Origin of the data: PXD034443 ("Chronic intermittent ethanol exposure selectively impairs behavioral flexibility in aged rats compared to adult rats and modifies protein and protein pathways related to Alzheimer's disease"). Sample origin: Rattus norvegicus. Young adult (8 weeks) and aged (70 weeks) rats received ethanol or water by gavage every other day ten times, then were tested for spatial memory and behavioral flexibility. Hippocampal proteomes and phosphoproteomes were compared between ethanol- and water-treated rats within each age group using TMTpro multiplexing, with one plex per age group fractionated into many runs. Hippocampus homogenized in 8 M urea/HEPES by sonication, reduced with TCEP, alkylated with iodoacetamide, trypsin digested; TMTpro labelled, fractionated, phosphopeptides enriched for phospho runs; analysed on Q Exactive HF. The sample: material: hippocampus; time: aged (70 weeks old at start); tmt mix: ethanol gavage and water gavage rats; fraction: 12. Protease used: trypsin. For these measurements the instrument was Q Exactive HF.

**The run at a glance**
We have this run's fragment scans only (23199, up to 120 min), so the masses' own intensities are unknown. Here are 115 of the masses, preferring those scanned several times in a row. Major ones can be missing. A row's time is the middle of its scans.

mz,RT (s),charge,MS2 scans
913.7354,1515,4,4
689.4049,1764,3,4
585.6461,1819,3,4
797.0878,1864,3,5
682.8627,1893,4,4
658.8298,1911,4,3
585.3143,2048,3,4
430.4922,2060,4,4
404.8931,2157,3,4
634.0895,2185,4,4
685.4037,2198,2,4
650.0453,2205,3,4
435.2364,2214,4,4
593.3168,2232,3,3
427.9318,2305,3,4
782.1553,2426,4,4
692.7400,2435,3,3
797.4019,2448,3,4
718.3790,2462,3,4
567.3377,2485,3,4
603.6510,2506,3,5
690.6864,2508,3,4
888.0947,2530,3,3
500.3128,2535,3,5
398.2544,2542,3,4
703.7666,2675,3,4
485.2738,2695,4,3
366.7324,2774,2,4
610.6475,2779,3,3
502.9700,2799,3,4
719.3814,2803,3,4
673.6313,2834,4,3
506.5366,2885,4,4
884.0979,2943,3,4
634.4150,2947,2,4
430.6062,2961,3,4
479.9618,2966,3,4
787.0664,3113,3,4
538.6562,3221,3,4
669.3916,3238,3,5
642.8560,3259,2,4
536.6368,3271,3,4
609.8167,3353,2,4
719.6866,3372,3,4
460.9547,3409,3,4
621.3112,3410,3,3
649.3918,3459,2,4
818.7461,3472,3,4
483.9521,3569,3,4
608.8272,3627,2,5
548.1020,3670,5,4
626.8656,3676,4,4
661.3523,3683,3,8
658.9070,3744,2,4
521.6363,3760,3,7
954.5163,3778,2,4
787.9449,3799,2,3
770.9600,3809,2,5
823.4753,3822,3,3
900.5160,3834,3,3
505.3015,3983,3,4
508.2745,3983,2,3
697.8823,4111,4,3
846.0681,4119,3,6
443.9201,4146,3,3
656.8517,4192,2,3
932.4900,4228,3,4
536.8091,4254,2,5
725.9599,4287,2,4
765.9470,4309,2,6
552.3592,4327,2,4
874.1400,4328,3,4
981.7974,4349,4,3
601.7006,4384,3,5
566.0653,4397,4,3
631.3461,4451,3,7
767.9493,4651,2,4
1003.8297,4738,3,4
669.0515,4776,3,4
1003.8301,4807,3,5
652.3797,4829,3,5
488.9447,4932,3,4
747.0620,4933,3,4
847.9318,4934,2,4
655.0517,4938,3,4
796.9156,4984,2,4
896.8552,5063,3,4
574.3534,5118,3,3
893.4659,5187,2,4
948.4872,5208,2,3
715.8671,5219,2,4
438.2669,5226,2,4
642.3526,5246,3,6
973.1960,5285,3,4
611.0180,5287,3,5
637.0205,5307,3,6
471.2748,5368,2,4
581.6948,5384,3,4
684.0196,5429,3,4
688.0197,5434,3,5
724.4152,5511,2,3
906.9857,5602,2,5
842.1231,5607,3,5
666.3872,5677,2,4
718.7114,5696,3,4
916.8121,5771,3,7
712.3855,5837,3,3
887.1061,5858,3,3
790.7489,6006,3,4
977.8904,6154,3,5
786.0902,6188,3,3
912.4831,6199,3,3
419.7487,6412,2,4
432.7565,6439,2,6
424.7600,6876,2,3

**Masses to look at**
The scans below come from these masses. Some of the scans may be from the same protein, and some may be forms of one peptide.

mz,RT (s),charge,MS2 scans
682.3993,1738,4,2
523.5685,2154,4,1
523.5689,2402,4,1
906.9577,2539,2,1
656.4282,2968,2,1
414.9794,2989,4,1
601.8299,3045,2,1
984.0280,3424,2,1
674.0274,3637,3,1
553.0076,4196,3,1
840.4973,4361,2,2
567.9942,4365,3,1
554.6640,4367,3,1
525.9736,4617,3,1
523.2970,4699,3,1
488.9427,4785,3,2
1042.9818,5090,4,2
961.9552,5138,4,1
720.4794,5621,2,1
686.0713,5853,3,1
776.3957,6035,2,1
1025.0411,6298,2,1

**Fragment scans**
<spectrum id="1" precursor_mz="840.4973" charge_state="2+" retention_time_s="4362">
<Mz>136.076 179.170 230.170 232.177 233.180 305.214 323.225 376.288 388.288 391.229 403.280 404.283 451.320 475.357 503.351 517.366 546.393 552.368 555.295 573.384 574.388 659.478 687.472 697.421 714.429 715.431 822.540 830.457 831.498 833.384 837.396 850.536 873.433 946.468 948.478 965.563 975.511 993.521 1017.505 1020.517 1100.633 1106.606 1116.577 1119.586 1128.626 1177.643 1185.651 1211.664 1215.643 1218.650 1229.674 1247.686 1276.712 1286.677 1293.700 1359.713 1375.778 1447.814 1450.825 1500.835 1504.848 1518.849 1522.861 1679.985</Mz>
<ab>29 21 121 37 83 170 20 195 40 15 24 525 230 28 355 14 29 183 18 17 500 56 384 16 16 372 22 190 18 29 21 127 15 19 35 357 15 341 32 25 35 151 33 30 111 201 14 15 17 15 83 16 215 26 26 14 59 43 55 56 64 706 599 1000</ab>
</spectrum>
Potential peptides:
1. (tmtpro)-VVAIYDYTK(tmtpro) (99%)
From: Abl interactor 1 (Abi1, Q9QZM5)
Peak identities: 451.320 (y1 +K(tmtpro)) | 552.368 (y2 +T) | 715.431 (y3 +Y) | 830.457 (y4 +D) | 993.521 (y5 +Y) | 1106.606 (y6 +I) | 1177.643 (y7 +A) | 1276.712 (y8 +V) | 404.283 (b1 +(tmtpro)-V) | 503.351 (b2 +V) | 574.388 (b3 +A) | 687.472 (b4 +I) | 850.536 (b5 +Y) | 965.563 (b6 +D) | 1128.626 (b7 +Y) | 1229.674 (b8 +T) | 697.421 (y3-H2O) | 975.511 (y5-H2O) | 1211.664 (b8-H2O) | 376.288 (a1) | 475.357 (a2) | 546.393 (a3) | 659.478 (a4) | 822.540 (a5) | 1100.633 (a7) | 831.498 (precursor-H2O^2+) | 1679.985 (precursor) | 136.076 (Y immonium) | 305.214 (whole tag)

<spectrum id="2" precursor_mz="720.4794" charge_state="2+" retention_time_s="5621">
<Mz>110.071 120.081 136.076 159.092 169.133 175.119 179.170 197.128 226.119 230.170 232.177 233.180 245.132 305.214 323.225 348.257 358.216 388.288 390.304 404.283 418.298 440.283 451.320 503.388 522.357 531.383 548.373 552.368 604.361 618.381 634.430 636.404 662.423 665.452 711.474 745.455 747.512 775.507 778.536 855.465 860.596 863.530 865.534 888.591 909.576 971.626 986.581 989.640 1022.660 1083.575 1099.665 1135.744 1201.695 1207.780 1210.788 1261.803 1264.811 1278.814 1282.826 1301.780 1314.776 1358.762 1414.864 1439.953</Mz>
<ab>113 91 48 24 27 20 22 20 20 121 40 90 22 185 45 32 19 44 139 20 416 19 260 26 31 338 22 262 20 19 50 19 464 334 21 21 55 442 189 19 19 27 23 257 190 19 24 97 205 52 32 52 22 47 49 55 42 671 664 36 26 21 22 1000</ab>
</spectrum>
Potential peptides:
1. (tmtpro)-LLMILTK(tmtpro) (99%)
From: GATOR1 complex protein DEPDC5 (Depdc5, A0A8I5YBC5)
Peak identities: 451.320 (y1 +K(tmtpro)) | 552.368 (y2 +T) | 665.452 (y3 +L) | 778.536 (y4 +I) | 909.576 (y5 +M) | 1022.660 (y6 +L) | 418.298 (b1 +(tmtpro)-L) | 531.383 (b2 +L) | 662.423 (b3 +M) | 775.507 (b4 +I) | 888.591 (b5 +L) | 989.640 (b6 +T) | 971.626 (b6-H2O) | 390.304 (a1) | 503.388 (a2) | 634.430 (a3) | 747.512 (a4) | 860.596 (a5) | 711.474 (precursor-H2O^2+) | 1439.953 (precursor) | 245.132 (internal LM) | 358.216 (internal LMI) | 305.214 (whole tag)

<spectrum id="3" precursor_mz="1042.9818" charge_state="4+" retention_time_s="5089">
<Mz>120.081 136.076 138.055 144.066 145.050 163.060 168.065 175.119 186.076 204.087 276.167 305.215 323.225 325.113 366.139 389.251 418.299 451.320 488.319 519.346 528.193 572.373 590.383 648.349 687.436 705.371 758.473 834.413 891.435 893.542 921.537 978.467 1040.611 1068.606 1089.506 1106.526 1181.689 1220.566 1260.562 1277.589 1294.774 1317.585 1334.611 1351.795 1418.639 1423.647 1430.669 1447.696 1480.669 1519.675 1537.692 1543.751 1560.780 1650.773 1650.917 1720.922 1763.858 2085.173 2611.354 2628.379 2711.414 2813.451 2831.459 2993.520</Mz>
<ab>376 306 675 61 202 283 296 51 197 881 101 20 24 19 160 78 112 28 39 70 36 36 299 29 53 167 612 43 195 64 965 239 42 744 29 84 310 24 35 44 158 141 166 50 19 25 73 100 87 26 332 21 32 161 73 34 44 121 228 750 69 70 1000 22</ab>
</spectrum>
Potential peptides:
1. (tmtpro)-ITAPAYFILGGN(HexNAc2Hex7)QSGEGC(cam)VITR (90%)
From: Acid ceramidase (Asah1, Q6P7S1)
Peak identities: 175.119 (y1 +R) | 276.167 (y2 +T) | 389.251 (y3 +I) | 488.319 (y4 +V) | 648.349 (y5 +C(cam)) | 705.371 (y6 +G) | 834.413 (y7 +E) | 891.435 (y8 +G) | 978.467 (y9 +S) | 1106.526 (y10 +Q) | 1220.566 (y11 +N) | 1277.589 (y12 +G) | 1334.611 (y13 +G) | 1447.696 (y14 +L) | 1560.780 (y15 +I) | 418.299 (b1 +(tmtpro)-I) | 519.346 (b2 +T) | 590.383 (b3 +A) | 687.436 (b4 +P) | 758.473 (b5 +A) | 921.537 (b6 +Y) | 1068.606 (b7 +F) | 1181.689 (b8 +I) | 1294.774 (b9 +L) | 1351.795 (b10 +G) | 1650.917 (b13 +GNQ) | 1089.506 (y10-NH3) | 1260.562 (y12-NH3) | 1317.585 (y13-NH3) | 1430.669 (y14-NH3) | 1543.751 (y15-NH3) | 572.373 (b3-H2O) | 1720.922 (b14-NH3) | 893.542 (a6) | 1040.611 (a7) | 138.055 (HexNAc fragment oxonium) | 144.066 (HexNAc fragment oxonium) | 168.065 (HexNAc-2H2O oxonium) | 186.076 (HexNAc-H2O oxonium) | 204.087 (HexNAc oxonium) | 366.139 (HexHexNAc oxonium) | 528.193 (Hex2HexNAc oxonium) | 2628.379 (Y0) | 2831.459 (Y1) | 120.081 (F immonium) | 136.076 (Y immonium) | 305.215 (whole tag)

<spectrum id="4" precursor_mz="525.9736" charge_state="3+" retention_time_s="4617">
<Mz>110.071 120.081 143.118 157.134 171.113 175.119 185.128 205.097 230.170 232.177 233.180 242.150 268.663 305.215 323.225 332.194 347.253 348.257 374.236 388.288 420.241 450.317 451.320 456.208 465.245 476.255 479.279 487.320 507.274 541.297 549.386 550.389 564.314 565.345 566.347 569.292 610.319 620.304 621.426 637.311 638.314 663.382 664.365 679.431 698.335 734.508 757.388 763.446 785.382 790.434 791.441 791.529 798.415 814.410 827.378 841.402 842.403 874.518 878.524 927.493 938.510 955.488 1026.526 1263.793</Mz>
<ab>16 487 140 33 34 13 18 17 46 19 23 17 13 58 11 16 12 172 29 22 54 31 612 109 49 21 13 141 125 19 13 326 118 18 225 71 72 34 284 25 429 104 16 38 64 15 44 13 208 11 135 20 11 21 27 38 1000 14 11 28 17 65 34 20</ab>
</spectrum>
Potential peptides:
1. (tmtpro)-DSMFGIAVK(tmtpro) (99%)
From: Integrin subunit alpha 6 (Itga6, A0ABK0LL92)
Peak identities: 451.320 (y1 +K(tmtpro)) | 550.389 (y2 +V) | 621.426 (y3 +A) | 734.508 (y4 +I) | 791.529 (y5 +G) | 420.241 (b1 +(tmtpro)-D) | 507.274 (b2 +S) | 638.314 (b3 +M) | 785.382 (b4 +F) | 842.403 (b5 +G) | 955.488 (b6 +I) | 1026.526 (b7 +A) | 620.304 (b3-H2O) | 479.279 (a2) | 610.319 (a3) | 757.388 (a4) | 814.410 (a5) | 927.493 (a6) | 143.118 (internal GI-CO) | 157.134 (internal IA-CO) | 171.113 (internal GI) | 185.128 (internal IA) | 205.097 (internal FG) | 242.150 (internal GIA) | 120.081 (F immonium) | 305.215 (whole tag)

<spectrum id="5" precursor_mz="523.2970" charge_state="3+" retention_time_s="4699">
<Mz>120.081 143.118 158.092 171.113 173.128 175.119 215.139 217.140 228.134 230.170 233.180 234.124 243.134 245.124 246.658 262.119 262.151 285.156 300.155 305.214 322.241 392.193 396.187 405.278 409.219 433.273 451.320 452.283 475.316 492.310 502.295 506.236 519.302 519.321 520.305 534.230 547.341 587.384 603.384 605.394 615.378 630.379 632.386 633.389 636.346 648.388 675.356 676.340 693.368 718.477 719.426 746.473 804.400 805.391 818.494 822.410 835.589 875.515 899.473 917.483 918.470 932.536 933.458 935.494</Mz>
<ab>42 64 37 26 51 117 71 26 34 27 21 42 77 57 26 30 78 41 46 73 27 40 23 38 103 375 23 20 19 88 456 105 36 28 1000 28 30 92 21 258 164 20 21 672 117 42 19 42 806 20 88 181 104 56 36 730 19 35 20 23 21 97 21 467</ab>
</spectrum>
Potential peptides:
1. (tmtpro)-QSILEGLNFSR (99%)
From: Family with sequence similarity 120 member A (Fam120a, D4AB03)
Peak identities: 175.119 (y1 +R) | 262.151 (y2 +S) | 409.219 (y3 +F) | 636.346 (y5 +LN) | 693.368 (y6 +G) | 822.410 (y7 +E) | 935.494 (y8 +L) | 433.273 (b1 +(tmtpro)-Q) | 520.305 (b2 +S) | 633.389 (b3 +I) | 746.473 (b4 +L) | 875.515 (b5 +E) | 932.536 (b6 +G) | 158.092 (y1-NH3) | 245.124 (y2-NH3) | 392.193 (y3-NH3) | 506.236 (y4-NH3) | 675.356 (y6-H2O) | 676.340 (y6-NH3) | 804.400 (y7-H2O) | 805.391 (y7-NH3) | 917.483 (y8-H2O) | 918.470 (y8-NH3) | 502.295 (b2-H2O) | 615.378 (b3-H2O) | 405.278 (a1) | 492.310 (a2) | 605.394 (a3) | 718.477 (a4) | 143.118 (internal GL-CO) | 171.113 (internal GL) | 215.139 (internal LE-CO) | 228.134 (internal LN) | 234.124 (internal NF-CO) | 243.134 (internal LE) | 262.119 (internal NF) | 285.156 (internal GLN) | 300.155 (internal LEG) | 120.081 (F immonium) | 305.214 (whole tag)

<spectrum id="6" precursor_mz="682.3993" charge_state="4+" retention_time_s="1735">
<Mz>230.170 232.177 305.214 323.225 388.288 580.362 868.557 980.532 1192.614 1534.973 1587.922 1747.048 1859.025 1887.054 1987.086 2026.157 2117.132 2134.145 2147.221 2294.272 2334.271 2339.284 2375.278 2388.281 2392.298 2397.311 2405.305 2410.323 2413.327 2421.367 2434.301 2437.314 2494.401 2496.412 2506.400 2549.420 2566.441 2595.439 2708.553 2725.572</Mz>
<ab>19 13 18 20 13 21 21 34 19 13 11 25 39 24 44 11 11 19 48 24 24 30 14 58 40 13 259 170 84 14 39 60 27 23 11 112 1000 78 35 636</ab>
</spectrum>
Potential peptides:
1. (tmtpro)-MK(tmtpro)PHK(tmtpro)PDREDEK(tmtpro) (65%)
From: Protein phosphatase 1E (Ppm1e, Q80Z30), if the peptide is right
Peak identities: 580.362 (y2 +EK(tmtpro)) | 980.532 (y5 +RED) | 1192.614 (y7 +PD) | 1859.025 (y10 +PHK(tmtpro)) | 868.557 (b2 +(tmtpro)-MK(tmtpro)) | 1534.973 (b5 +PHK(tmtpro)) | 1747.048 (b7 +PD) | 2147.221 (b10 +RED) | 305.214 (whole tag)

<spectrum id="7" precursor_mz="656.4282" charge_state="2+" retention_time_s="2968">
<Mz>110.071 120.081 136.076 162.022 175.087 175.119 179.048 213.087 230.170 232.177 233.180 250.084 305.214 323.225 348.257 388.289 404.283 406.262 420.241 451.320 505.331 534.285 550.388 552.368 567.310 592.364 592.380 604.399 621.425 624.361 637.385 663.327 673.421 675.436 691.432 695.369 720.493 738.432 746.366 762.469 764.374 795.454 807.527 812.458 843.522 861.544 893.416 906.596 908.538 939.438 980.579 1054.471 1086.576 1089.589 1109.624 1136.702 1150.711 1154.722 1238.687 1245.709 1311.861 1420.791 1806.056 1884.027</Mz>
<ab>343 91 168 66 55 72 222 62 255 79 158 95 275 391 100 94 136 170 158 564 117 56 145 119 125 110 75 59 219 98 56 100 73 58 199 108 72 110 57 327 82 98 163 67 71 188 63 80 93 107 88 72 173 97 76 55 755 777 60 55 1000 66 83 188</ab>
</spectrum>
Potential peptides:
1. (tmtpro)-TVSVAVK(tmtpro) (99%)
From: Activated CDC42 kinase 1 (Tnk2, Q5U2X5)
Peak identities: 451.320 (y1 +K(tmtpro)) | 550.388 (y2 +V) | 621.425 (y3 +A) | 720.493 (y4 +V) | 807.527 (y5 +S) | 906.596 (y6 +V) | 406.262 (b1 +(tmtpro)-T) | 505.331 (b2 +V) | 592.364 (b3 +S) | 691.432 (b4 +V) | 762.469 (b5 +A) | 861.544 (b6 +V) | 604.399 (y3-NH3) | 673.421 (b4-H2O) | 843.522 (b6-H2O) | 305.214 (whole tag)
Another precursor seems to contribute: (tmtpro)-VLSAADK(tmtpro) (2+), giving 637.385 (y3) | 675.436 (b4) | 795.454 (y5) | 908.538 (y6)

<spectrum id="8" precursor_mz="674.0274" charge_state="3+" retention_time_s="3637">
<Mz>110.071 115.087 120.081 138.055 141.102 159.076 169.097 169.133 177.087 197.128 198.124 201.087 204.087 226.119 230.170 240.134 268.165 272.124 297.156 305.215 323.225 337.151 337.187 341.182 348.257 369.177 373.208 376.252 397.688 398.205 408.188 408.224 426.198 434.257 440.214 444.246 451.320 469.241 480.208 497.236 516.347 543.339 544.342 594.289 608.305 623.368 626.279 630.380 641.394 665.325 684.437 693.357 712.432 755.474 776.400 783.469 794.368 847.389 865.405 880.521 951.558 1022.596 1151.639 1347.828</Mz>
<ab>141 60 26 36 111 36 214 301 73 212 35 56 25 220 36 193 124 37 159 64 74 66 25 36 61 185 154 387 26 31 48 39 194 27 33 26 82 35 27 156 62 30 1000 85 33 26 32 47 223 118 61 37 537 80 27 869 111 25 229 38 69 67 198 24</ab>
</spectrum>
Potential peptides:
1. (tmtpro)-APAPAAPAAEPQAEAPVAS (99%)
From: Brain acid soluble protein 1 (Basp1, Q05175)
Peak identities: 177.087 (y2 +AS) | 373.208 (y4 +PV) | 444.246 (y5 +A) | 376.252 (b1 +(tmtpro)-A) | 544.342 (b3 +PA) | 641.394 (b4 +P) | 712.432 (b5 +A) | 783.469 (b6 +A) | 880.521 (b7 +P) | 951.558 (b8 +A) | 1022.596 (b9 +A) | 1151.639 (b10 +E) | 159.076 (y2-H2O) | 348.257 (a1) | 516.347 (a3) | 684.437 (a5) | 755.474 (a6) | 141.102 (internal PA-CO) | 169.097 (internal PA) | 169.133 (internal PV-CO) | 197.128 (internal PV) | 198.124 (internal PQ-CO) | 201.087 (internal AE) | 226.119 (internal PQ) | 240.134 (internal APA) | 268.165 (internal APV) | 272.124 (internal AAE) | 297.156 (internal PQA) | 337.187 (internal PAPA) | 369.177 (internal PAAE) | 408.224 (internal PAPAA) | 426.198 (internal AEPQ) | 497.236 (internal PQAEA) | 594.289 (internal PAAEPQ) | 305.215 (whole tag)

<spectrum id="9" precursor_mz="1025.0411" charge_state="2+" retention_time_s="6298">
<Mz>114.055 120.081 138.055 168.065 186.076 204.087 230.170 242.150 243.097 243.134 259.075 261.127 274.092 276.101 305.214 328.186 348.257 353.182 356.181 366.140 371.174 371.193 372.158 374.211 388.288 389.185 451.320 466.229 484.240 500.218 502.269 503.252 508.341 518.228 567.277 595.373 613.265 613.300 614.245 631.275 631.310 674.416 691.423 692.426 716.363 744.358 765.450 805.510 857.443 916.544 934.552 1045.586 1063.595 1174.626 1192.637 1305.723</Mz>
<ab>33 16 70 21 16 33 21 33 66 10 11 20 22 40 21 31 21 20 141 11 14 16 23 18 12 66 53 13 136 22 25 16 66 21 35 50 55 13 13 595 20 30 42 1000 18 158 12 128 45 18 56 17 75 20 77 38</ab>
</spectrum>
Potential peptides:
1. (ac)-AELQM(ox)LLEEEIPSGK(tmtpro) (99%)
From: Abl interactor 1 (Abi1, Q9QZM5)
Peak identities: 451.320 (y1 +K(tmtpro)) | 508.341 (y2 +G) | 595.373 (y3 +S) | 692.426 (y4 +P) | 805.510 (y5 +I) | 934.552 (y6 +E) | 1063.595 (y7 +E) | 1192.637 (y8 +E) | 1305.723 (y9 +L) | 114.055 (b1 +(ac)-A) | 243.097 (b2 +E) | 356.181 (b3 +L) | 484.240 (b4 +Q) | 631.275 (b5 +M(ox)) | 744.358 (b6 +L) | 857.443 (b7 +L) | 674.416 (y4-H2O) | 916.544 (y6-H2O) | 1045.586 (y7-H2O) | 1174.626 (y8-H2O) | 466.229 (b4-H2O) | 567.277 (b5-CH4SO) | 613.265 (b5-H2O) | 614.245 (b5-NH3) | 328.186 (a3) | 716.363 (a6) | 242.150 (internal LQ) | 243.134 (internal EL) | 261.127 (internal M(ox)L) | 276.101 (internal QM(ox)) | 353.182 (internal ELQ-H2O) | 371.193 (internal ELQ) | 374.211 (internal M(ox)LL) | 389.185 (internal LQM(ox)) | 502.269 (internal LQM(ox)L) | 503.252 (internal M(ox)LLE) | 518.228 (internal ELQM(ox)) | 305.214 (whole tag)

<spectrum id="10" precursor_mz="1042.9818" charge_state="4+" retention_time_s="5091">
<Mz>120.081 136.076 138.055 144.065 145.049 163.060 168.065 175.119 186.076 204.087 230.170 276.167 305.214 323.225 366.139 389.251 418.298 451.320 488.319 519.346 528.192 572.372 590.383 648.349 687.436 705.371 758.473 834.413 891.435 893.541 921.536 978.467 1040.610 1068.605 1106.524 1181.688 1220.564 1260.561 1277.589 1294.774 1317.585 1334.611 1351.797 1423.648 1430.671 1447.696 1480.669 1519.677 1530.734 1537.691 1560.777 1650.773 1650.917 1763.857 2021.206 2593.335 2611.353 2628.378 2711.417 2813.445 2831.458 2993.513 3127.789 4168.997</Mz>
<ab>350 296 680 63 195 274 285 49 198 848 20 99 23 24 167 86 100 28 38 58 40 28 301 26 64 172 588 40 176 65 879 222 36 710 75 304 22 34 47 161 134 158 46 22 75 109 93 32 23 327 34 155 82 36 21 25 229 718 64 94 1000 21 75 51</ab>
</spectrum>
Potential peptides:
1. (tmtpro)-ITAPAYFILGGN(HexNAc2Hex7)QSGEGC(cam)VITR (90%)
From: Acid ceramidase (Asah1, Q6P7S1)
Peak identities: 175.119 (y1 +R) | 276.167 (y2 +T) | 389.251 (y3 +I) | 488.319 (y4 +V) | 648.349 (y5 +C(cam)) | 705.371 (y6 +G) | 834.413 (y7 +E) | 891.435 (y8 +G) | 978.467 (y9 +S) | 1106.524 (y10 +Q) | 1220.564 (y11 +N) | 1277.589 (y12 +G) | 1334.611 (y13 +G) | 1447.696 (y14 +L) | 1560.777 (y15 +I) | 418.298 (b1 +(tmtpro)-I) | 519.346 (b2 +T) | 590.383 (b3 +A) | 687.436 (b4 +P) | 758.473 (b5 +A) | 921.536 (b6 +Y) | 1068.605 (b7 +F) | 1181.688 (b8 +I) | 1294.774 (b9 +L) | 1351.797 (b10 +G) | 1650.917 (b13 +GNQ) | 1260.561 (y12-NH3) | 1317.585 (y13-NH3) | 1430.671 (y14-NH3) | 572.372 (b3-H2O) | 893.541 (a6) | 1040.610 (a7) | 138.055 (HexNAc fragment oxonium) | 144.065 (HexNAc fragment oxonium) | 168.065 (HexNAc-2H2O oxonium) | 186.076 (HexNAc-H2O oxonium) | 204.087 (HexNAc oxonium) | 366.139 (HexHexNAc oxonium) | 528.192 (Hex2HexNAc oxonium) | 2628.378 (Y0) | 2831.458 (Y1) | 120.081 (F immonium) | 136.076 (Y immonium) | 305.214 (whole tag)

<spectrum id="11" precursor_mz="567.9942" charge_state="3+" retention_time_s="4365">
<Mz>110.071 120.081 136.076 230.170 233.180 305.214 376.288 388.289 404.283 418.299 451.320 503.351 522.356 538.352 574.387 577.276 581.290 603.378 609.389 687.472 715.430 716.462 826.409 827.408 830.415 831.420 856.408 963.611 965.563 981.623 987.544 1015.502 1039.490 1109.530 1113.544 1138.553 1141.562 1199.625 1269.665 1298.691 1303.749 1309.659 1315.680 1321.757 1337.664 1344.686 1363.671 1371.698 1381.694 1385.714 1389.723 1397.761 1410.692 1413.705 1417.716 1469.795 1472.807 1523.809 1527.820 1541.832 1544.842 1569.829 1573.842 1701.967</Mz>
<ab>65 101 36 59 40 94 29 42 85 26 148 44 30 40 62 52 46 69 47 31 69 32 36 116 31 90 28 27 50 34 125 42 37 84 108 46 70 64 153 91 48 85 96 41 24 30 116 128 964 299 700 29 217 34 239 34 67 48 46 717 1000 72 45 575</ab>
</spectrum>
Potential peptides:
1. (tmtpro)-VVAIYDYTK(tmtpro) plus a sodium ion in place of a proton (+21.982 Da), site not determined (40%)
From: Abl interactor 1 (Abi1, Q9QZM5), if the peptide is right
Peak identities: 451.320 (y1 +K(tmtpro)) | 715.430 (y3 +YT) | 1015.502 (y5 +YD(na)) | 1199.625 (y7 +AI) | 1298.691 (y8 +V) | 404.283 (b1 +(tmtpro)-V) | 503.351 (b2 +V) | 574.387 (b3 +A) | 687.472 (b4 +I) | 987.544 (b6 +YD(na)) | 376.288 (a1) | 1701.967 (precursor) | 136.076 (Y immonium) | 305.214 (whole tag)

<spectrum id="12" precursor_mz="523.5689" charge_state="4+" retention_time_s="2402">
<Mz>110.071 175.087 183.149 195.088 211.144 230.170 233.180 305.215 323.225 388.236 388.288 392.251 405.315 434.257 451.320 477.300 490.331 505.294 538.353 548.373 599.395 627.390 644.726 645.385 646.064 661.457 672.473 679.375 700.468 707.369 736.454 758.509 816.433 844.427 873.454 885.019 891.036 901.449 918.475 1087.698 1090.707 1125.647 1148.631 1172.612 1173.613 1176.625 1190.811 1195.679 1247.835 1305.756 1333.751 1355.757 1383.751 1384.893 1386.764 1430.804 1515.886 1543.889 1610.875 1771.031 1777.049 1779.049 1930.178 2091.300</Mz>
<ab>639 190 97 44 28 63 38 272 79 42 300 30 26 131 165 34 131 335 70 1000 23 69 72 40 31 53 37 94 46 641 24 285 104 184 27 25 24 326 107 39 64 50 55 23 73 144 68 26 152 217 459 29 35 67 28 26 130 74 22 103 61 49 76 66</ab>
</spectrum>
Potential peptides:
1. (tmtpro)-EAW(ox)HGK(tmtpro)PLPK(tmtpro) (90%)
From: Transketolase (Tkt, P50137)
Peak identities: 451.320 (y1 +K(tmtpro)) | 548.373 (y2 +P) | 661.457 (y3 +L) | 758.509 (y4 +P) | 1190.811 (y5 +K(tmtpro)) | 1247.835 (y6 +G) | 1384.893 (y7 +H) | 434.257 (b1 +(tmtpro)-E) | 505.294 (b2 +A) | 707.369 (b3 +W(ox)) | 844.427 (b4 +H) | 901.449 (b5 +G) | 1333.751 (b6 +K(tmtpro)) | 1430.804 (b7 +P) | 1543.889 (b8 +L) | 477.300 (a2) | 679.375 (a3) | 816.433 (a4) | 873.454 (a5) | 1305.756 (a6) | 1515.886 (a8) | 183.149 (internal PL-CO) | 195.088 (internal HG) | 211.144 (internal PL) | 490.331 (internal GK(tmtpro)) | 627.390 (internal HGK(tmtpro)) | 700.468 (internal GK(tmtpro)PL) | 110.071 (H immonium) | 305.215 (whole tag)

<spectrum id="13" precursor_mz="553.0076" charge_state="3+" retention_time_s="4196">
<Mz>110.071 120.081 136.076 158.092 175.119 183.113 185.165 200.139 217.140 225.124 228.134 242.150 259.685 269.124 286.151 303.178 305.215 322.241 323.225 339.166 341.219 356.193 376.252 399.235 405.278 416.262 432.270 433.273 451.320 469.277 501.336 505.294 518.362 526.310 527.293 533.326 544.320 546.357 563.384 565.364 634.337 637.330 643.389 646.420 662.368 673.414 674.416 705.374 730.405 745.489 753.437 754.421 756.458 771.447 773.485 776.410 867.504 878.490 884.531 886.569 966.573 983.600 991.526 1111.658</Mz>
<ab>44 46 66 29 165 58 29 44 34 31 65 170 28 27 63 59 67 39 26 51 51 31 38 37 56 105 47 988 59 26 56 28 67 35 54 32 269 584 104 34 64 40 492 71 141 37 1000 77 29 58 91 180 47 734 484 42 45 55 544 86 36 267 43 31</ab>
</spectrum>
Potential peptides:
1. (tmtpro)-QIQVLQVQLQR (99%)
From: Sarcolemmal membrane-associated protein (Slmap, A0A8I6AWK8)
Peak identities: 175.119 (y1 +R) | 303.178 (y2 +Q) | 416.262 (y3 +L) | 544.320 (y4 +Q) | 643.389 (y5 +V) | 771.447 (y6 +Q) | 884.531 (y7 +L) | 983.600 (y8 +V) | 1111.658 (y9 +Q) | 433.273 (b1 +(tmtpro)-Q) | 546.357 (b2 +I) | 674.416 (b3 +Q) | 773.485 (b4 +V) | 886.569 (b5 +L) | 158.092 (y1-NH3) | 286.151 (y2-NH3) | 399.235 (y3-NH3) | 526.310 (y4-H2O) | 527.293 (y4-NH3) | 754.421 (y6-NH3) | 867.504 (y7-NH3) | 966.573 (y8-NH3) | 756.458 (b4-NH3) | 405.278 (a1) | 518.362 (a2) | 646.420 (a3) | 745.489 (a4) | 200.139 (internal QV-CO) | 228.134 (internal QV) | 242.150 (internal IQ) | 341.219 (internal IQV) | 356.193 (internal QVQ) | 469.277 (internal QVLQ) | 305.215 (whole tag)

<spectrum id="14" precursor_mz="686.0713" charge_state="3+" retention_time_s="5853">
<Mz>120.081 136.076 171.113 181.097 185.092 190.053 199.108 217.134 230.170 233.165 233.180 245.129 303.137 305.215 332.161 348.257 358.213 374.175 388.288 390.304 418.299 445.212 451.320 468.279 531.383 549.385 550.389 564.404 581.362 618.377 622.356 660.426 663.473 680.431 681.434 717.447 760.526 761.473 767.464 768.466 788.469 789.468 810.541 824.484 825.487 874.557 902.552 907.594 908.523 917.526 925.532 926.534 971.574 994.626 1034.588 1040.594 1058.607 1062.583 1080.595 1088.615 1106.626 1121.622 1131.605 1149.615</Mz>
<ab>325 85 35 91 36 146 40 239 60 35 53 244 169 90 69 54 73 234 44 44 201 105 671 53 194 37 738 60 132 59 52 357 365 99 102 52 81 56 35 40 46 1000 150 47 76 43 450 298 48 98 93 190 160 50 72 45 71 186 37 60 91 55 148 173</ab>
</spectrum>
Potential peptides:
1. (tmtpro)-ILEELC(cam)SPFIVK(tmtpro) (99%)
From: cGMP-dependent protein kinase 2 (Prkg2, Q64595)
Peak identities: 451.320 (y1 +K(tmtpro)) | 550.389 (y2 +V) | 663.473 (y3 +I) | 810.541 (y4 +F) | 907.594 (y5 +P) | 994.626 (y6 +S) | 418.299 (b1 +(tmtpro)-I) | 531.383 (b2 +L) | 660.426 (b3 +E) | 789.468 (b4 +E) | 902.552 (b5 +L) | 1062.583 (b6 +C(cam)) | 1149.615 (b7 +S) | 1131.605 (b7-H2O) | 390.304 (a1) | 761.473 (a4) | 874.557 (a5) | 1034.588 (a6) | 1121.622 (a7) | 185.092 (internal SP) | 217.134 (internal PF-CO) | 245.129 (internal PF) | 332.161 (internal SPF) | 358.213 (internal PFI) | 120.081 (F immonium) | 305.215 (whole tag)
Another precursor seems to contribute: (tmtpro)-ALEVAEYLTPVLK(tmtpro) (3+), giving 564.404 (y2) | 618.377 (b3) | 717.447 (b4) | 760.526 (y4) | 917.526 (b6) | 1080.595 (b7)

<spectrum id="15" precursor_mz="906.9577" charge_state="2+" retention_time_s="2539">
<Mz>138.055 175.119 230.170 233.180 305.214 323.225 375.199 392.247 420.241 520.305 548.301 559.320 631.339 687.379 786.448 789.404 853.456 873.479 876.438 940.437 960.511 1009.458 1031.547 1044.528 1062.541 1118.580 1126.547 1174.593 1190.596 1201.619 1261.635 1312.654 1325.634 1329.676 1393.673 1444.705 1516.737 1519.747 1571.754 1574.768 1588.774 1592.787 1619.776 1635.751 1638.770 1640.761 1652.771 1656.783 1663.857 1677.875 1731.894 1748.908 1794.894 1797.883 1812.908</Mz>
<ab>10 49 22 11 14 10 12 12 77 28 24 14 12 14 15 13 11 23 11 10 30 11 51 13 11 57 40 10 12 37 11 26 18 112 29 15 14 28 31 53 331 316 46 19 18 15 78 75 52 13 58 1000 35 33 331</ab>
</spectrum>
Potential peptides:
1. (tmtpro)-DQM(ox)SASSVQALAER (99%)
From: Syntaxin-6 (Stx6, Q63635)
Peak identities: 175.119 (y1 +R) | 375.199 (y3 +AE) | 559.320 (y5 +AL) | 687.379 (y6 +Q) | 786.448 (y7 +V) | 873.479 (y8 +S) | 960.511 (y9 +S) | 1031.547 (y10 +A) | 1118.580 (y11 +S) | 1393.673 (y13 +QM(ox)) | 420.241 (b1 +(tmtpro)-D) | 548.301 (b2 +Q) | 940.437 (b6) | 1126.547 (b8 +SV) | 1325.634 (b10 +QA) | 1201.619 (y12-CH4SO) | 1329.676 (y13-CH4SO) | 631.339 (b3-CH4SO) | 789.404 (b5-CH4SO) | 876.438 (b6-CH4SO) | 1009.458 (b7-H2O) | 1062.541 (b8-CH4SO) | 1190.596 (b9-CH4SO) | 1261.635 (b10-CH4SO) | 392.247 (a1) | 520.305 (a2) | 1812.908 (precursor) | 305.214 (whole tag)

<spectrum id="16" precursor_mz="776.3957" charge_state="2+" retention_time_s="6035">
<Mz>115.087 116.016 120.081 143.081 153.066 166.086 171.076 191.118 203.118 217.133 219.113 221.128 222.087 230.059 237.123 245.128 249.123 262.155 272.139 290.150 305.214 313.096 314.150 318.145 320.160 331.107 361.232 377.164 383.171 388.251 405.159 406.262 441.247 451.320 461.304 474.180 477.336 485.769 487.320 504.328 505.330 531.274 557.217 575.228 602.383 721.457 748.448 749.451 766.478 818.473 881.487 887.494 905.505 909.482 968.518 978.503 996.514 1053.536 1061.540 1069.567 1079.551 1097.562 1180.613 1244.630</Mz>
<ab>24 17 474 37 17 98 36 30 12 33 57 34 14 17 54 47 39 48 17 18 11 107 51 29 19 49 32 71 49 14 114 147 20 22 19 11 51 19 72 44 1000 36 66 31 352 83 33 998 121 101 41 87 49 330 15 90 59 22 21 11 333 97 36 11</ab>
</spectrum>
Potential peptides:
1. (tmtpro)-TVPFC(cam)STFAAF (99%)
From: Transketolase (Tkt, P50137)
Peak identities: 166.086 (y1 +F) | 237.123 (y2 +A) | 406.262 (b1 +(tmtpro)-T) | 505.330 (b2 +V) | 602.383 (b3 +P) | 749.451 (b4 +F) | 909.482 (b5 +C(cam)) | 996.514 (b6 +S) | 1097.562 (b7 +T) | 1244.630 (b8 +F) | 219.113 (y2-H2O) | 290.150 (y3-H2O) | 487.320 (b2-H2O) | 978.503 (b6-H2O) | 1079.551 (b7-H2O) | 477.336 (a2) | 721.457 (a4) | 881.487 (a5) | 968.518 (a6) | 1069.567 (a7) | 115.087 (internal AA-CO) | 143.081 (internal AA) | 217.133 (internal PF-CO) | 221.128 (internal TF-CO) | 245.128 (internal PF) | 249.123 (internal TF) | 320.160 (internal TFA) | 405.159 (internal PFC(cam)) | 120.081 (F immonium) | 305.214 (whole tag)

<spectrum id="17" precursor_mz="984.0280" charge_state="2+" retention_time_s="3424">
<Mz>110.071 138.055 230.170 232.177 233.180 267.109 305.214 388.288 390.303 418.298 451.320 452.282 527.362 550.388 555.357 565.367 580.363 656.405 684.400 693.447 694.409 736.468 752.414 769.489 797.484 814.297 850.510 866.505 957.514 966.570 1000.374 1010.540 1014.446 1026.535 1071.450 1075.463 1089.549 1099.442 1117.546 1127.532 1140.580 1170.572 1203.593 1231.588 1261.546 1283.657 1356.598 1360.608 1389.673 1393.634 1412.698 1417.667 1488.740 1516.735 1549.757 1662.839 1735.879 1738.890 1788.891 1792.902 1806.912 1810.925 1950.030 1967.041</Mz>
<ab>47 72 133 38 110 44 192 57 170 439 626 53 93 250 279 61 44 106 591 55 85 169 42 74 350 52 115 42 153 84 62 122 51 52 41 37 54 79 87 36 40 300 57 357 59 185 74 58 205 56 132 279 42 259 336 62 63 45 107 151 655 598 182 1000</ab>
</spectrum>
Potential peptides:
1. (tmtpro)-LHEIC(cam)C(cam)NWVK(tmtpro) (99%)
From: Protein phosphatase 1E (Ppm1e, Q80Z30)
Peak identities: 451.320 (y1 +K(tmtpro)) | 550.388 (y2 +V) | 736.468 (y3 +W) | 850.510 (y4 +N) | 1010.540 (y5 +C(cam)) | 1170.572 (y6 +C(cam)) | 1283.657 (y7 +I) | 1412.698 (y8 +E) | 1549.757 (y9 +H) | 418.298 (b1 +(tmtpro)-L) | 555.357 (b2 +H) | 684.400 (b3 +E) | 797.484 (b4 +I) | 957.514 (b5 +C(cam)) | 1117.546 (b6 +C(cam)) | 1231.588 (b7 +N) | 1417.667 (b8 +W) | 1516.735 (b9 +V) | 390.303 (a1) | 527.362 (a2) | 656.405 (a3) | 769.489 (a4) | 1089.549 (a6) | 1203.593 (a7) | 1389.673 (a8) | 1488.740 (a9) | 1967.041 (precursor) | 267.109 (internal HE) | 110.071 (H immonium) | 305.214 (whole tag)

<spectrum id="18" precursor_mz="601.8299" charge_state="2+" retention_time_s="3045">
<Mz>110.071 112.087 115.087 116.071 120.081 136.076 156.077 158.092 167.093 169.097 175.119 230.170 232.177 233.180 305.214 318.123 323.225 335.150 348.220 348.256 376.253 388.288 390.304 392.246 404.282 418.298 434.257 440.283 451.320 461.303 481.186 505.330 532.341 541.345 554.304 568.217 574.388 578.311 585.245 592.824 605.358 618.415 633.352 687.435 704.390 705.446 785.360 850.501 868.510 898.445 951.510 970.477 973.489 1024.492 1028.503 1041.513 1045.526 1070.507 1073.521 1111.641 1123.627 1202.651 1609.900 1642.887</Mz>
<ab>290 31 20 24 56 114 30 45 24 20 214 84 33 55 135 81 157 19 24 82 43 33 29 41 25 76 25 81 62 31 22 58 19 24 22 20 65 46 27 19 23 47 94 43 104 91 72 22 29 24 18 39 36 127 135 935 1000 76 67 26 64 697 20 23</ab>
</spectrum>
Potential peptides:
1. (tmtpro)-LSISYC(cam)R (99%)
From: Large ribosomal subunit protein mL62 (Mrpl58, A0A8I6GEF9)
Peak identities: 175.119 (y1 +R) | 335.150 (y2 +C(cam)) | 585.245 (y4 +SY) | 785.360 (y6 +SI) | 418.298 (b1 +(tmtpro)-L) | 505.330 (b2 +S) | 618.415 (b3 +I) | 705.446 (b4 +S) | 868.510 (b5 +Y) | 158.092 (y1-NH3) | 318.123 (y2-NH3) | 481.186 (y3-NH3) | 568.217 (y4-NH3) | 687.435 (b4-H2O) | 850.501 (b5-H2O) | 390.304 (a1) | 592.824 (precursor-H2O^2+) | 1202.651 (precursor) | 112.087 (R-NH3 immonium) | 136.076 (Y immonium) | 305.214 (whole tag)

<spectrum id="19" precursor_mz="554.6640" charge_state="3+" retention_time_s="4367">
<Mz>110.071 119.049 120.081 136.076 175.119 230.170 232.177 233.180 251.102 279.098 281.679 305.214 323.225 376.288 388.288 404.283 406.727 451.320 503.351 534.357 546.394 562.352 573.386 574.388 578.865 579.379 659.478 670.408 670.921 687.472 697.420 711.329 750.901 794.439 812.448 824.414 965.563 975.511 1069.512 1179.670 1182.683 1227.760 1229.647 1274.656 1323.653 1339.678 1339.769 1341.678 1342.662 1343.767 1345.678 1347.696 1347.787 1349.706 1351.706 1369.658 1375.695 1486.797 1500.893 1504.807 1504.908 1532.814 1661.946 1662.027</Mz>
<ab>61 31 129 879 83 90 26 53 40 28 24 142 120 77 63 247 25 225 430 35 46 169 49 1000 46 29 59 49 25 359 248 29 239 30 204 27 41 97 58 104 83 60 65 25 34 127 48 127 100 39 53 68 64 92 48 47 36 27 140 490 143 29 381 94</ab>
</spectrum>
Compared with scan 1, this peptide measures about 18.01 Da lighter. Shared peaks include scan 1's b1, b2, b3, b4, b6 and y1. Shifted by that mass: that scan's y2 to 534.357, y3 to 697.420, y4 to 812.448, y5 to 975.511.
Potential peptides:
1. (tmtpro)-VVAIYDYT(-h2o)K(tmtpro) (90%)
From: Abl interactor 1 (Abi1, Q9QZM5)
Peak identities: 451.320 (y1 +K(tmtpro)) | 534.357 (y2 +T(-h2o)) | 697.420 (y3 +Y) | 812.448 (y4 +D) | 406.727 (y4^2+) | 975.511 (y5 +Y) | 404.283 (b1 +(tmtpro)-V) | 503.351 (b2 +V) | 574.388 (b3 +A) | 687.472 (b4 +I) | 965.563 (b6 +YD) | 794.439 (y4-H2O) | 376.288 (a1) | 546.394 (a3) | 659.478 (a4) | 251.102 (internal YD-CO) | 279.098 (internal YD) | 136.076 (Y immonium) | 305.214 (whole tag)

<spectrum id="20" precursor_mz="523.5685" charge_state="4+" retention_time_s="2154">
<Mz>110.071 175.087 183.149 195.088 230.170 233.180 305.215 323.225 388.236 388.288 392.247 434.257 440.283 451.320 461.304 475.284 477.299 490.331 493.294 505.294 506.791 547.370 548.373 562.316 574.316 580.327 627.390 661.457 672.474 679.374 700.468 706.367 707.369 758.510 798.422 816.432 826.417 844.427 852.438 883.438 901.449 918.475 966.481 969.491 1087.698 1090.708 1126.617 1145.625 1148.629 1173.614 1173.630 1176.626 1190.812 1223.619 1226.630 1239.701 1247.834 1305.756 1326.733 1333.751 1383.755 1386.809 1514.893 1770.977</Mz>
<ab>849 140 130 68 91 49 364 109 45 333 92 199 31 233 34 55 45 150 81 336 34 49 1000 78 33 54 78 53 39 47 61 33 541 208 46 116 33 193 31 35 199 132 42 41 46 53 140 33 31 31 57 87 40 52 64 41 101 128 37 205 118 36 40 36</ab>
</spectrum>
Same precursor as scan 12, but 4 min earlier. The peaks in common include that scan's b5, b6, y1, y2, y3, y4, y5 and y6.
Potential peptides:
1. (tmtpro)-EAW(ox)HGK(tmtpro)PLPK(tmtpro) (90%)
From: Transketolase (Tkt, P50137)
Peak identities: 451.320 (y1 +K(tmtpro)) | 548.373 (y2 +P) | 661.457 (y3 +L) | 758.510 (y4 +P) | 1190.812 (y5 +K(tmtpro)) | 1247.834 (y6 +G) | 434.257 (b1 +(tmtpro)-E) | 505.294 (b2 +A) | 707.369 (b3 +W(ox)) | 844.427 (b4 +H) | 901.449 (b5 +G) | 1333.751 (b6 +K(tmtpro)) | 826.417 (b4-H2O) | 883.438 (b5-H2O) | 477.299 (a2) | 679.374 (a3) | 816.432 (a4) | 1305.756 (a6) | 195.088 (internal HG) | 490.331 (internal GK(tmtpro)) | 627.390 (internal HGK(tmtpro)) | 700.468 (internal GK(tmtpro)PL) | 110.071 (H immonium) | 305.215 (whole tag)

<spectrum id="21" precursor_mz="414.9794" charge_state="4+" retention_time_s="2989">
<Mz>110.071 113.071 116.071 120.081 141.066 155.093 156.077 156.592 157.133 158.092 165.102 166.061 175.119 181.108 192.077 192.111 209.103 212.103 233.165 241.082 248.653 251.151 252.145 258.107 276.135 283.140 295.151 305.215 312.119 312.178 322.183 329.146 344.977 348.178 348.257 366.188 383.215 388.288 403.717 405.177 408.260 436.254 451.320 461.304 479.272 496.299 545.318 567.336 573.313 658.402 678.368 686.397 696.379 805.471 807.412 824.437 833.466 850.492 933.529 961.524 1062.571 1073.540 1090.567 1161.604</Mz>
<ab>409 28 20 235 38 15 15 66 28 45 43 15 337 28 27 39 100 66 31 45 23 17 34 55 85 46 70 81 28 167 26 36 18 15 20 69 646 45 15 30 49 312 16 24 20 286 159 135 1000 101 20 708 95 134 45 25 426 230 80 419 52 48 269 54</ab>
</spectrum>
Potential peptides:
1. (tmtpro)-MHLFQEAIAHR (99%)
From: GATOR1 complex protein DEPDC5 (Depdc5, A0A8I5YBC5)
Peak identities: 175.119 (y1 +R) | 312.178 (y2 +H) | 156.592 (y2^2+) | 383.215 (y3 +A) | 192.111 (y3^2+) | 496.299 (y4 +I) | 248.653 (y4^2+) | 567.336 (y5 +A) | 696.379 (y6 +E) | 824.437 (y7 +Q) | 436.254 (b1 +(tmtpro)-M) | 573.313 (b2 +H) | 686.397 (b3 +L) | 833.466 (b4 +F) | 961.524 (b5 +Q) | 1090.567 (b6 +E) | 1161.604 (b7 +A) | 158.092 (y1-NH3) | 295.151 (y2-NH3) | 366.188 (y3-NH3) | 479.272 (y4-NH3) | 678.368 (y6-H2O) | 807.412 (y7-NH3) | 403.717 (y7-H2O^2+) | 1073.540 (b6-NH3) | 408.260 (a1) | 545.318 (a2) | 658.402 (a3) | 805.471 (a4) | 933.529 (a5) | 1062.571 (a6) | 181.108 (internal AH-CO) | 209.103 (internal AH) | 251.151 (internal HL) | 258.107 (internal QE) | 276.135 (internal FQ) | 329.146 (internal QEA) | 405.177 (internal FQE) | 110.071 (H immonium) | 120.081 (F immonium) | 305.215 (whole tag)

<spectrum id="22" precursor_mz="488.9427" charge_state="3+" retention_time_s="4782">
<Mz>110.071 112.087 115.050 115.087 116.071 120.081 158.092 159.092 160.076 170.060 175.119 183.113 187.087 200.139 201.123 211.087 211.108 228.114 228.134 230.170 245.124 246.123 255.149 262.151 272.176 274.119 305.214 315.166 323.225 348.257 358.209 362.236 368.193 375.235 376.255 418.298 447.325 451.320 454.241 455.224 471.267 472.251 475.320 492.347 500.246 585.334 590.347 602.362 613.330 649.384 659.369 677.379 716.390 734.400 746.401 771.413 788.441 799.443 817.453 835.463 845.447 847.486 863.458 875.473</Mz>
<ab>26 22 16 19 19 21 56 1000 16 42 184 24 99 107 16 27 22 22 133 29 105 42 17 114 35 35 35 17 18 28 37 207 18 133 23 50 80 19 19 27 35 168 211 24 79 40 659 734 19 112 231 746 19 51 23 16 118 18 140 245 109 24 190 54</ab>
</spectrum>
Potential peptides:
1. (tmtpro)-GIDSWINLSR (99%)
From: RAS protein activator like 1 (Rasal1, D3ZHY9)
Peak identities: 175.119 (y1 +R) | 262.151 (y2 +S) | 375.235 (y3 +L) | 602.362 (y5 +IN) | 788.441 (y6 +W) | 875.473 (y7 +S) | 362.236 (b1 +(tmtpro)-G) | 475.320 (b2 +I) | 590.347 (b3 +D) | 677.379 (b4 +S) | 863.458 (b5 +W) | 158.092 (y1-NH3) | 245.124 (y2-NH3) | 358.209 (y3-NH3) | 471.267 (y4-H2O) | 472.251 (y4-NH3) | 585.334 (y5-NH3) | 771.413 (y6-NH3) | 659.369 (b4-H2O) | 845.447 (b5-H2O) | 447.325 (a2) | 649.384 (a4) | 835.463 (a5) | 183.113 (internal LS-H2O) | 200.139 (internal IN-CO) | 201.123 (internal LS) | 228.134 (internal IN) | 246.123 (internal SW-CO) | 274.119 (internal SW) | 315.166 (internal NLS) | 112.087 (R-NH3 immonium) | 159.092 (W immonium) | 305.214 (whole tag)

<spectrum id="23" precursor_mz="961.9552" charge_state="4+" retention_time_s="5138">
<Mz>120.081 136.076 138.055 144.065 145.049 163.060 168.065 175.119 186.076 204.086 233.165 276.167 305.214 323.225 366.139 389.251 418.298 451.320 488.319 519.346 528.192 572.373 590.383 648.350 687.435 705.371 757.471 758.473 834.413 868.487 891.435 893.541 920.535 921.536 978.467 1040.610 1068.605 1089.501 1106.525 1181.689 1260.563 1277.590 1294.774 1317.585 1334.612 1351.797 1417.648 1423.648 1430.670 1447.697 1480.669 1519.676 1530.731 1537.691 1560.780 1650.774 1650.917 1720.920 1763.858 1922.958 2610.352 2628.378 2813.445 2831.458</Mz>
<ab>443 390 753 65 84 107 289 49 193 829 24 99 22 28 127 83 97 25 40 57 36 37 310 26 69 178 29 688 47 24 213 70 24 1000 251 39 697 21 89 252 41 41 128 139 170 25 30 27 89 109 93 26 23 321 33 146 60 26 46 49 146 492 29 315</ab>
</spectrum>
Potential peptides:
1. (tmtpro)-ITAPAYFILGGN(HexNAc2Hex5)QSGEGC(cam)VITR (90%)
From: Acid ceramidase (Asah1, Q6P7S1)
Peak identities: 175.119 (y1 +R) | 276.167 (y2 +T) | 389.251 (y3 +I) | 488.319 (y4 +V) | 648.350 (y5 +C(cam)) | 705.371 (y6 +G) | 834.413 (y7 +E) | 891.435 (y8 +G) | 978.467 (y9 +S) | 1106.525 (y10 +Q) | 1277.590 (y12 +GN) | 1334.612 (y13 +G) | 1447.697 (y14 +L) | 1560.780 (y15 +I) | 418.298 (b1 +(tmtpro)-I) | 519.346 (b2 +T) | 590.383 (b3 +A) | 687.435 (b4 +P) | 758.473 (b5 +A) | 921.536 (b6 +Y) | 1068.605 (b7 +F) | 1181.689 (b8 +I) | 1294.774 (b9 +L) | 1351.797 (b10 +G) | 1650.917 (b13 +GNQ) | 1089.501 (y10-NH3) | 1260.563 (y12-NH3) | 1317.585 (y13-NH3) | 1430.670 (y14-NH3) | 572.373 (b3-H2O) | 1720.920 (b14-NH3) | 893.541 (a6) | 1040.610 (a7) | 138.055 (HexNAc fragment oxonium) | 144.065 (HexNAc fragment oxonium) | 168.065 (HexNAc-2H2O oxonium) | 186.076 (HexNAc-H2O oxonium) | 204.086 (HexNAc oxonium) | 366.139 (HexHexNAc oxonium) | 528.192 (Hex2HexNAc oxonium) | 2628.378 (Y0) | 2831.458 (Y1) | 120.081 (F immonium) | 136.076 (Y immonium) | 305.214 (whole tag)

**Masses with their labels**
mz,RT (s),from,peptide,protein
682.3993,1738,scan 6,(tmtpro)-MK(tmtpro)PHK(tmtpro)PDREDEK(tmtpro) (uncertain),"Ppm1e, if the peptide is right"
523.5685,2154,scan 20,(tmtpro)-EAW(ox)HGK(tmtpro)PLPK(tmtpro),Tkt
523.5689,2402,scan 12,(tmtpro)-EAW(ox)HGK(tmtpro)PLPK(tmtpro),Tkt
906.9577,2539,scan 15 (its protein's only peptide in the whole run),(tmtpro)-DQM(ox)SASSVQALAER,Stx6 (rests on one peptide)
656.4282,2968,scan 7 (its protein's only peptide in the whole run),(tmtpro)-TVSVAVK(tmtpro),Tnk2 (rests on one peptide)
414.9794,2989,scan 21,(tmtpro)-MHLFQEAIAHR,Depdc5
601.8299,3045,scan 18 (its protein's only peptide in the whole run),(tmtpro)-LSISYC(cam)R,Mrpl58 (rests on one peptide)
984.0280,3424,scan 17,(tmtpro)-LHEIC(cam)C(cam)NWVK(tmtpro),Ppm1e
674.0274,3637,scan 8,(tmtpro)-APAPAAPAAEPQAEAPVAS,Basp1
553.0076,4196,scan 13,(tmtpro)-QIQVLQVQLQR,Slmap
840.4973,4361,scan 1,(tmtpro)-VVAIYDYTK(tmtpro),Abi1
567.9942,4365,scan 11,"(tmtpro)-VVAIYDYTK(tmtpro) plus a sodium ion in place of a proton (+21.982 Da), site not determined (only a guess)","Abi1, if the peptide is right"
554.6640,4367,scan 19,(tmtpro)-VVAIYDYT(-h2o)K(tmtpro),Abi1
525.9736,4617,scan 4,(tmtpro)-DSMFGIAVK(tmtpro),Itga6
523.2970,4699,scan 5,(tmtpro)-QSILEGLNFSR,Fam120a
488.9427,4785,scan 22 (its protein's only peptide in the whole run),(tmtpro)-GIDSWINLSR,Rasal1 (rests on one peptide)
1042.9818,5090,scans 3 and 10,(tmtpro)-ITAPAYFILGGN(HexNAc2Hex7)QSGEGC(cam)VITR,Asah1
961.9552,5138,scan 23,(tmtpro)-ITAPAYFILGGN(HexNAc2Hex5)QSGEGC(cam)VITR,Asah1
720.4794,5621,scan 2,(tmtpro)-LLMILTK(tmtpro),Depdc5
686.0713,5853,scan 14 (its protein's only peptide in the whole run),(tmtpro)-ILEELC(cam)SPFIVK(tmtpro),Prkg2 (rests on one peptide)
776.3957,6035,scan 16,(tmtpro)-TVPFC(cam)STFAAF,Tkt
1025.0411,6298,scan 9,(ac)-AELQM(ox)LLEEEIPSGK(tmtpro),Abi1

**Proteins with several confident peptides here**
- Scans 1, 9 and 19: 2 peptides of Abl interactor 1 (Abi1, Q9QZM5). These scans cover residues 2-16 and 419-427 of its 476 residues. Scan 11 may belong here too.
- Scans 2 and 21: 2 peptides of GATOR1 complex protein DEPDC5 (Depdc5, A0A8I5YBC5). These scans cover residues 348-354 and 1466-1476 of its 1600 residues.
- Scans 12, 16 and 20: 2 peptides of Transketolase (Tkt, P50137). These scans cover residues 255-264 and 382-392 of its 623 residues.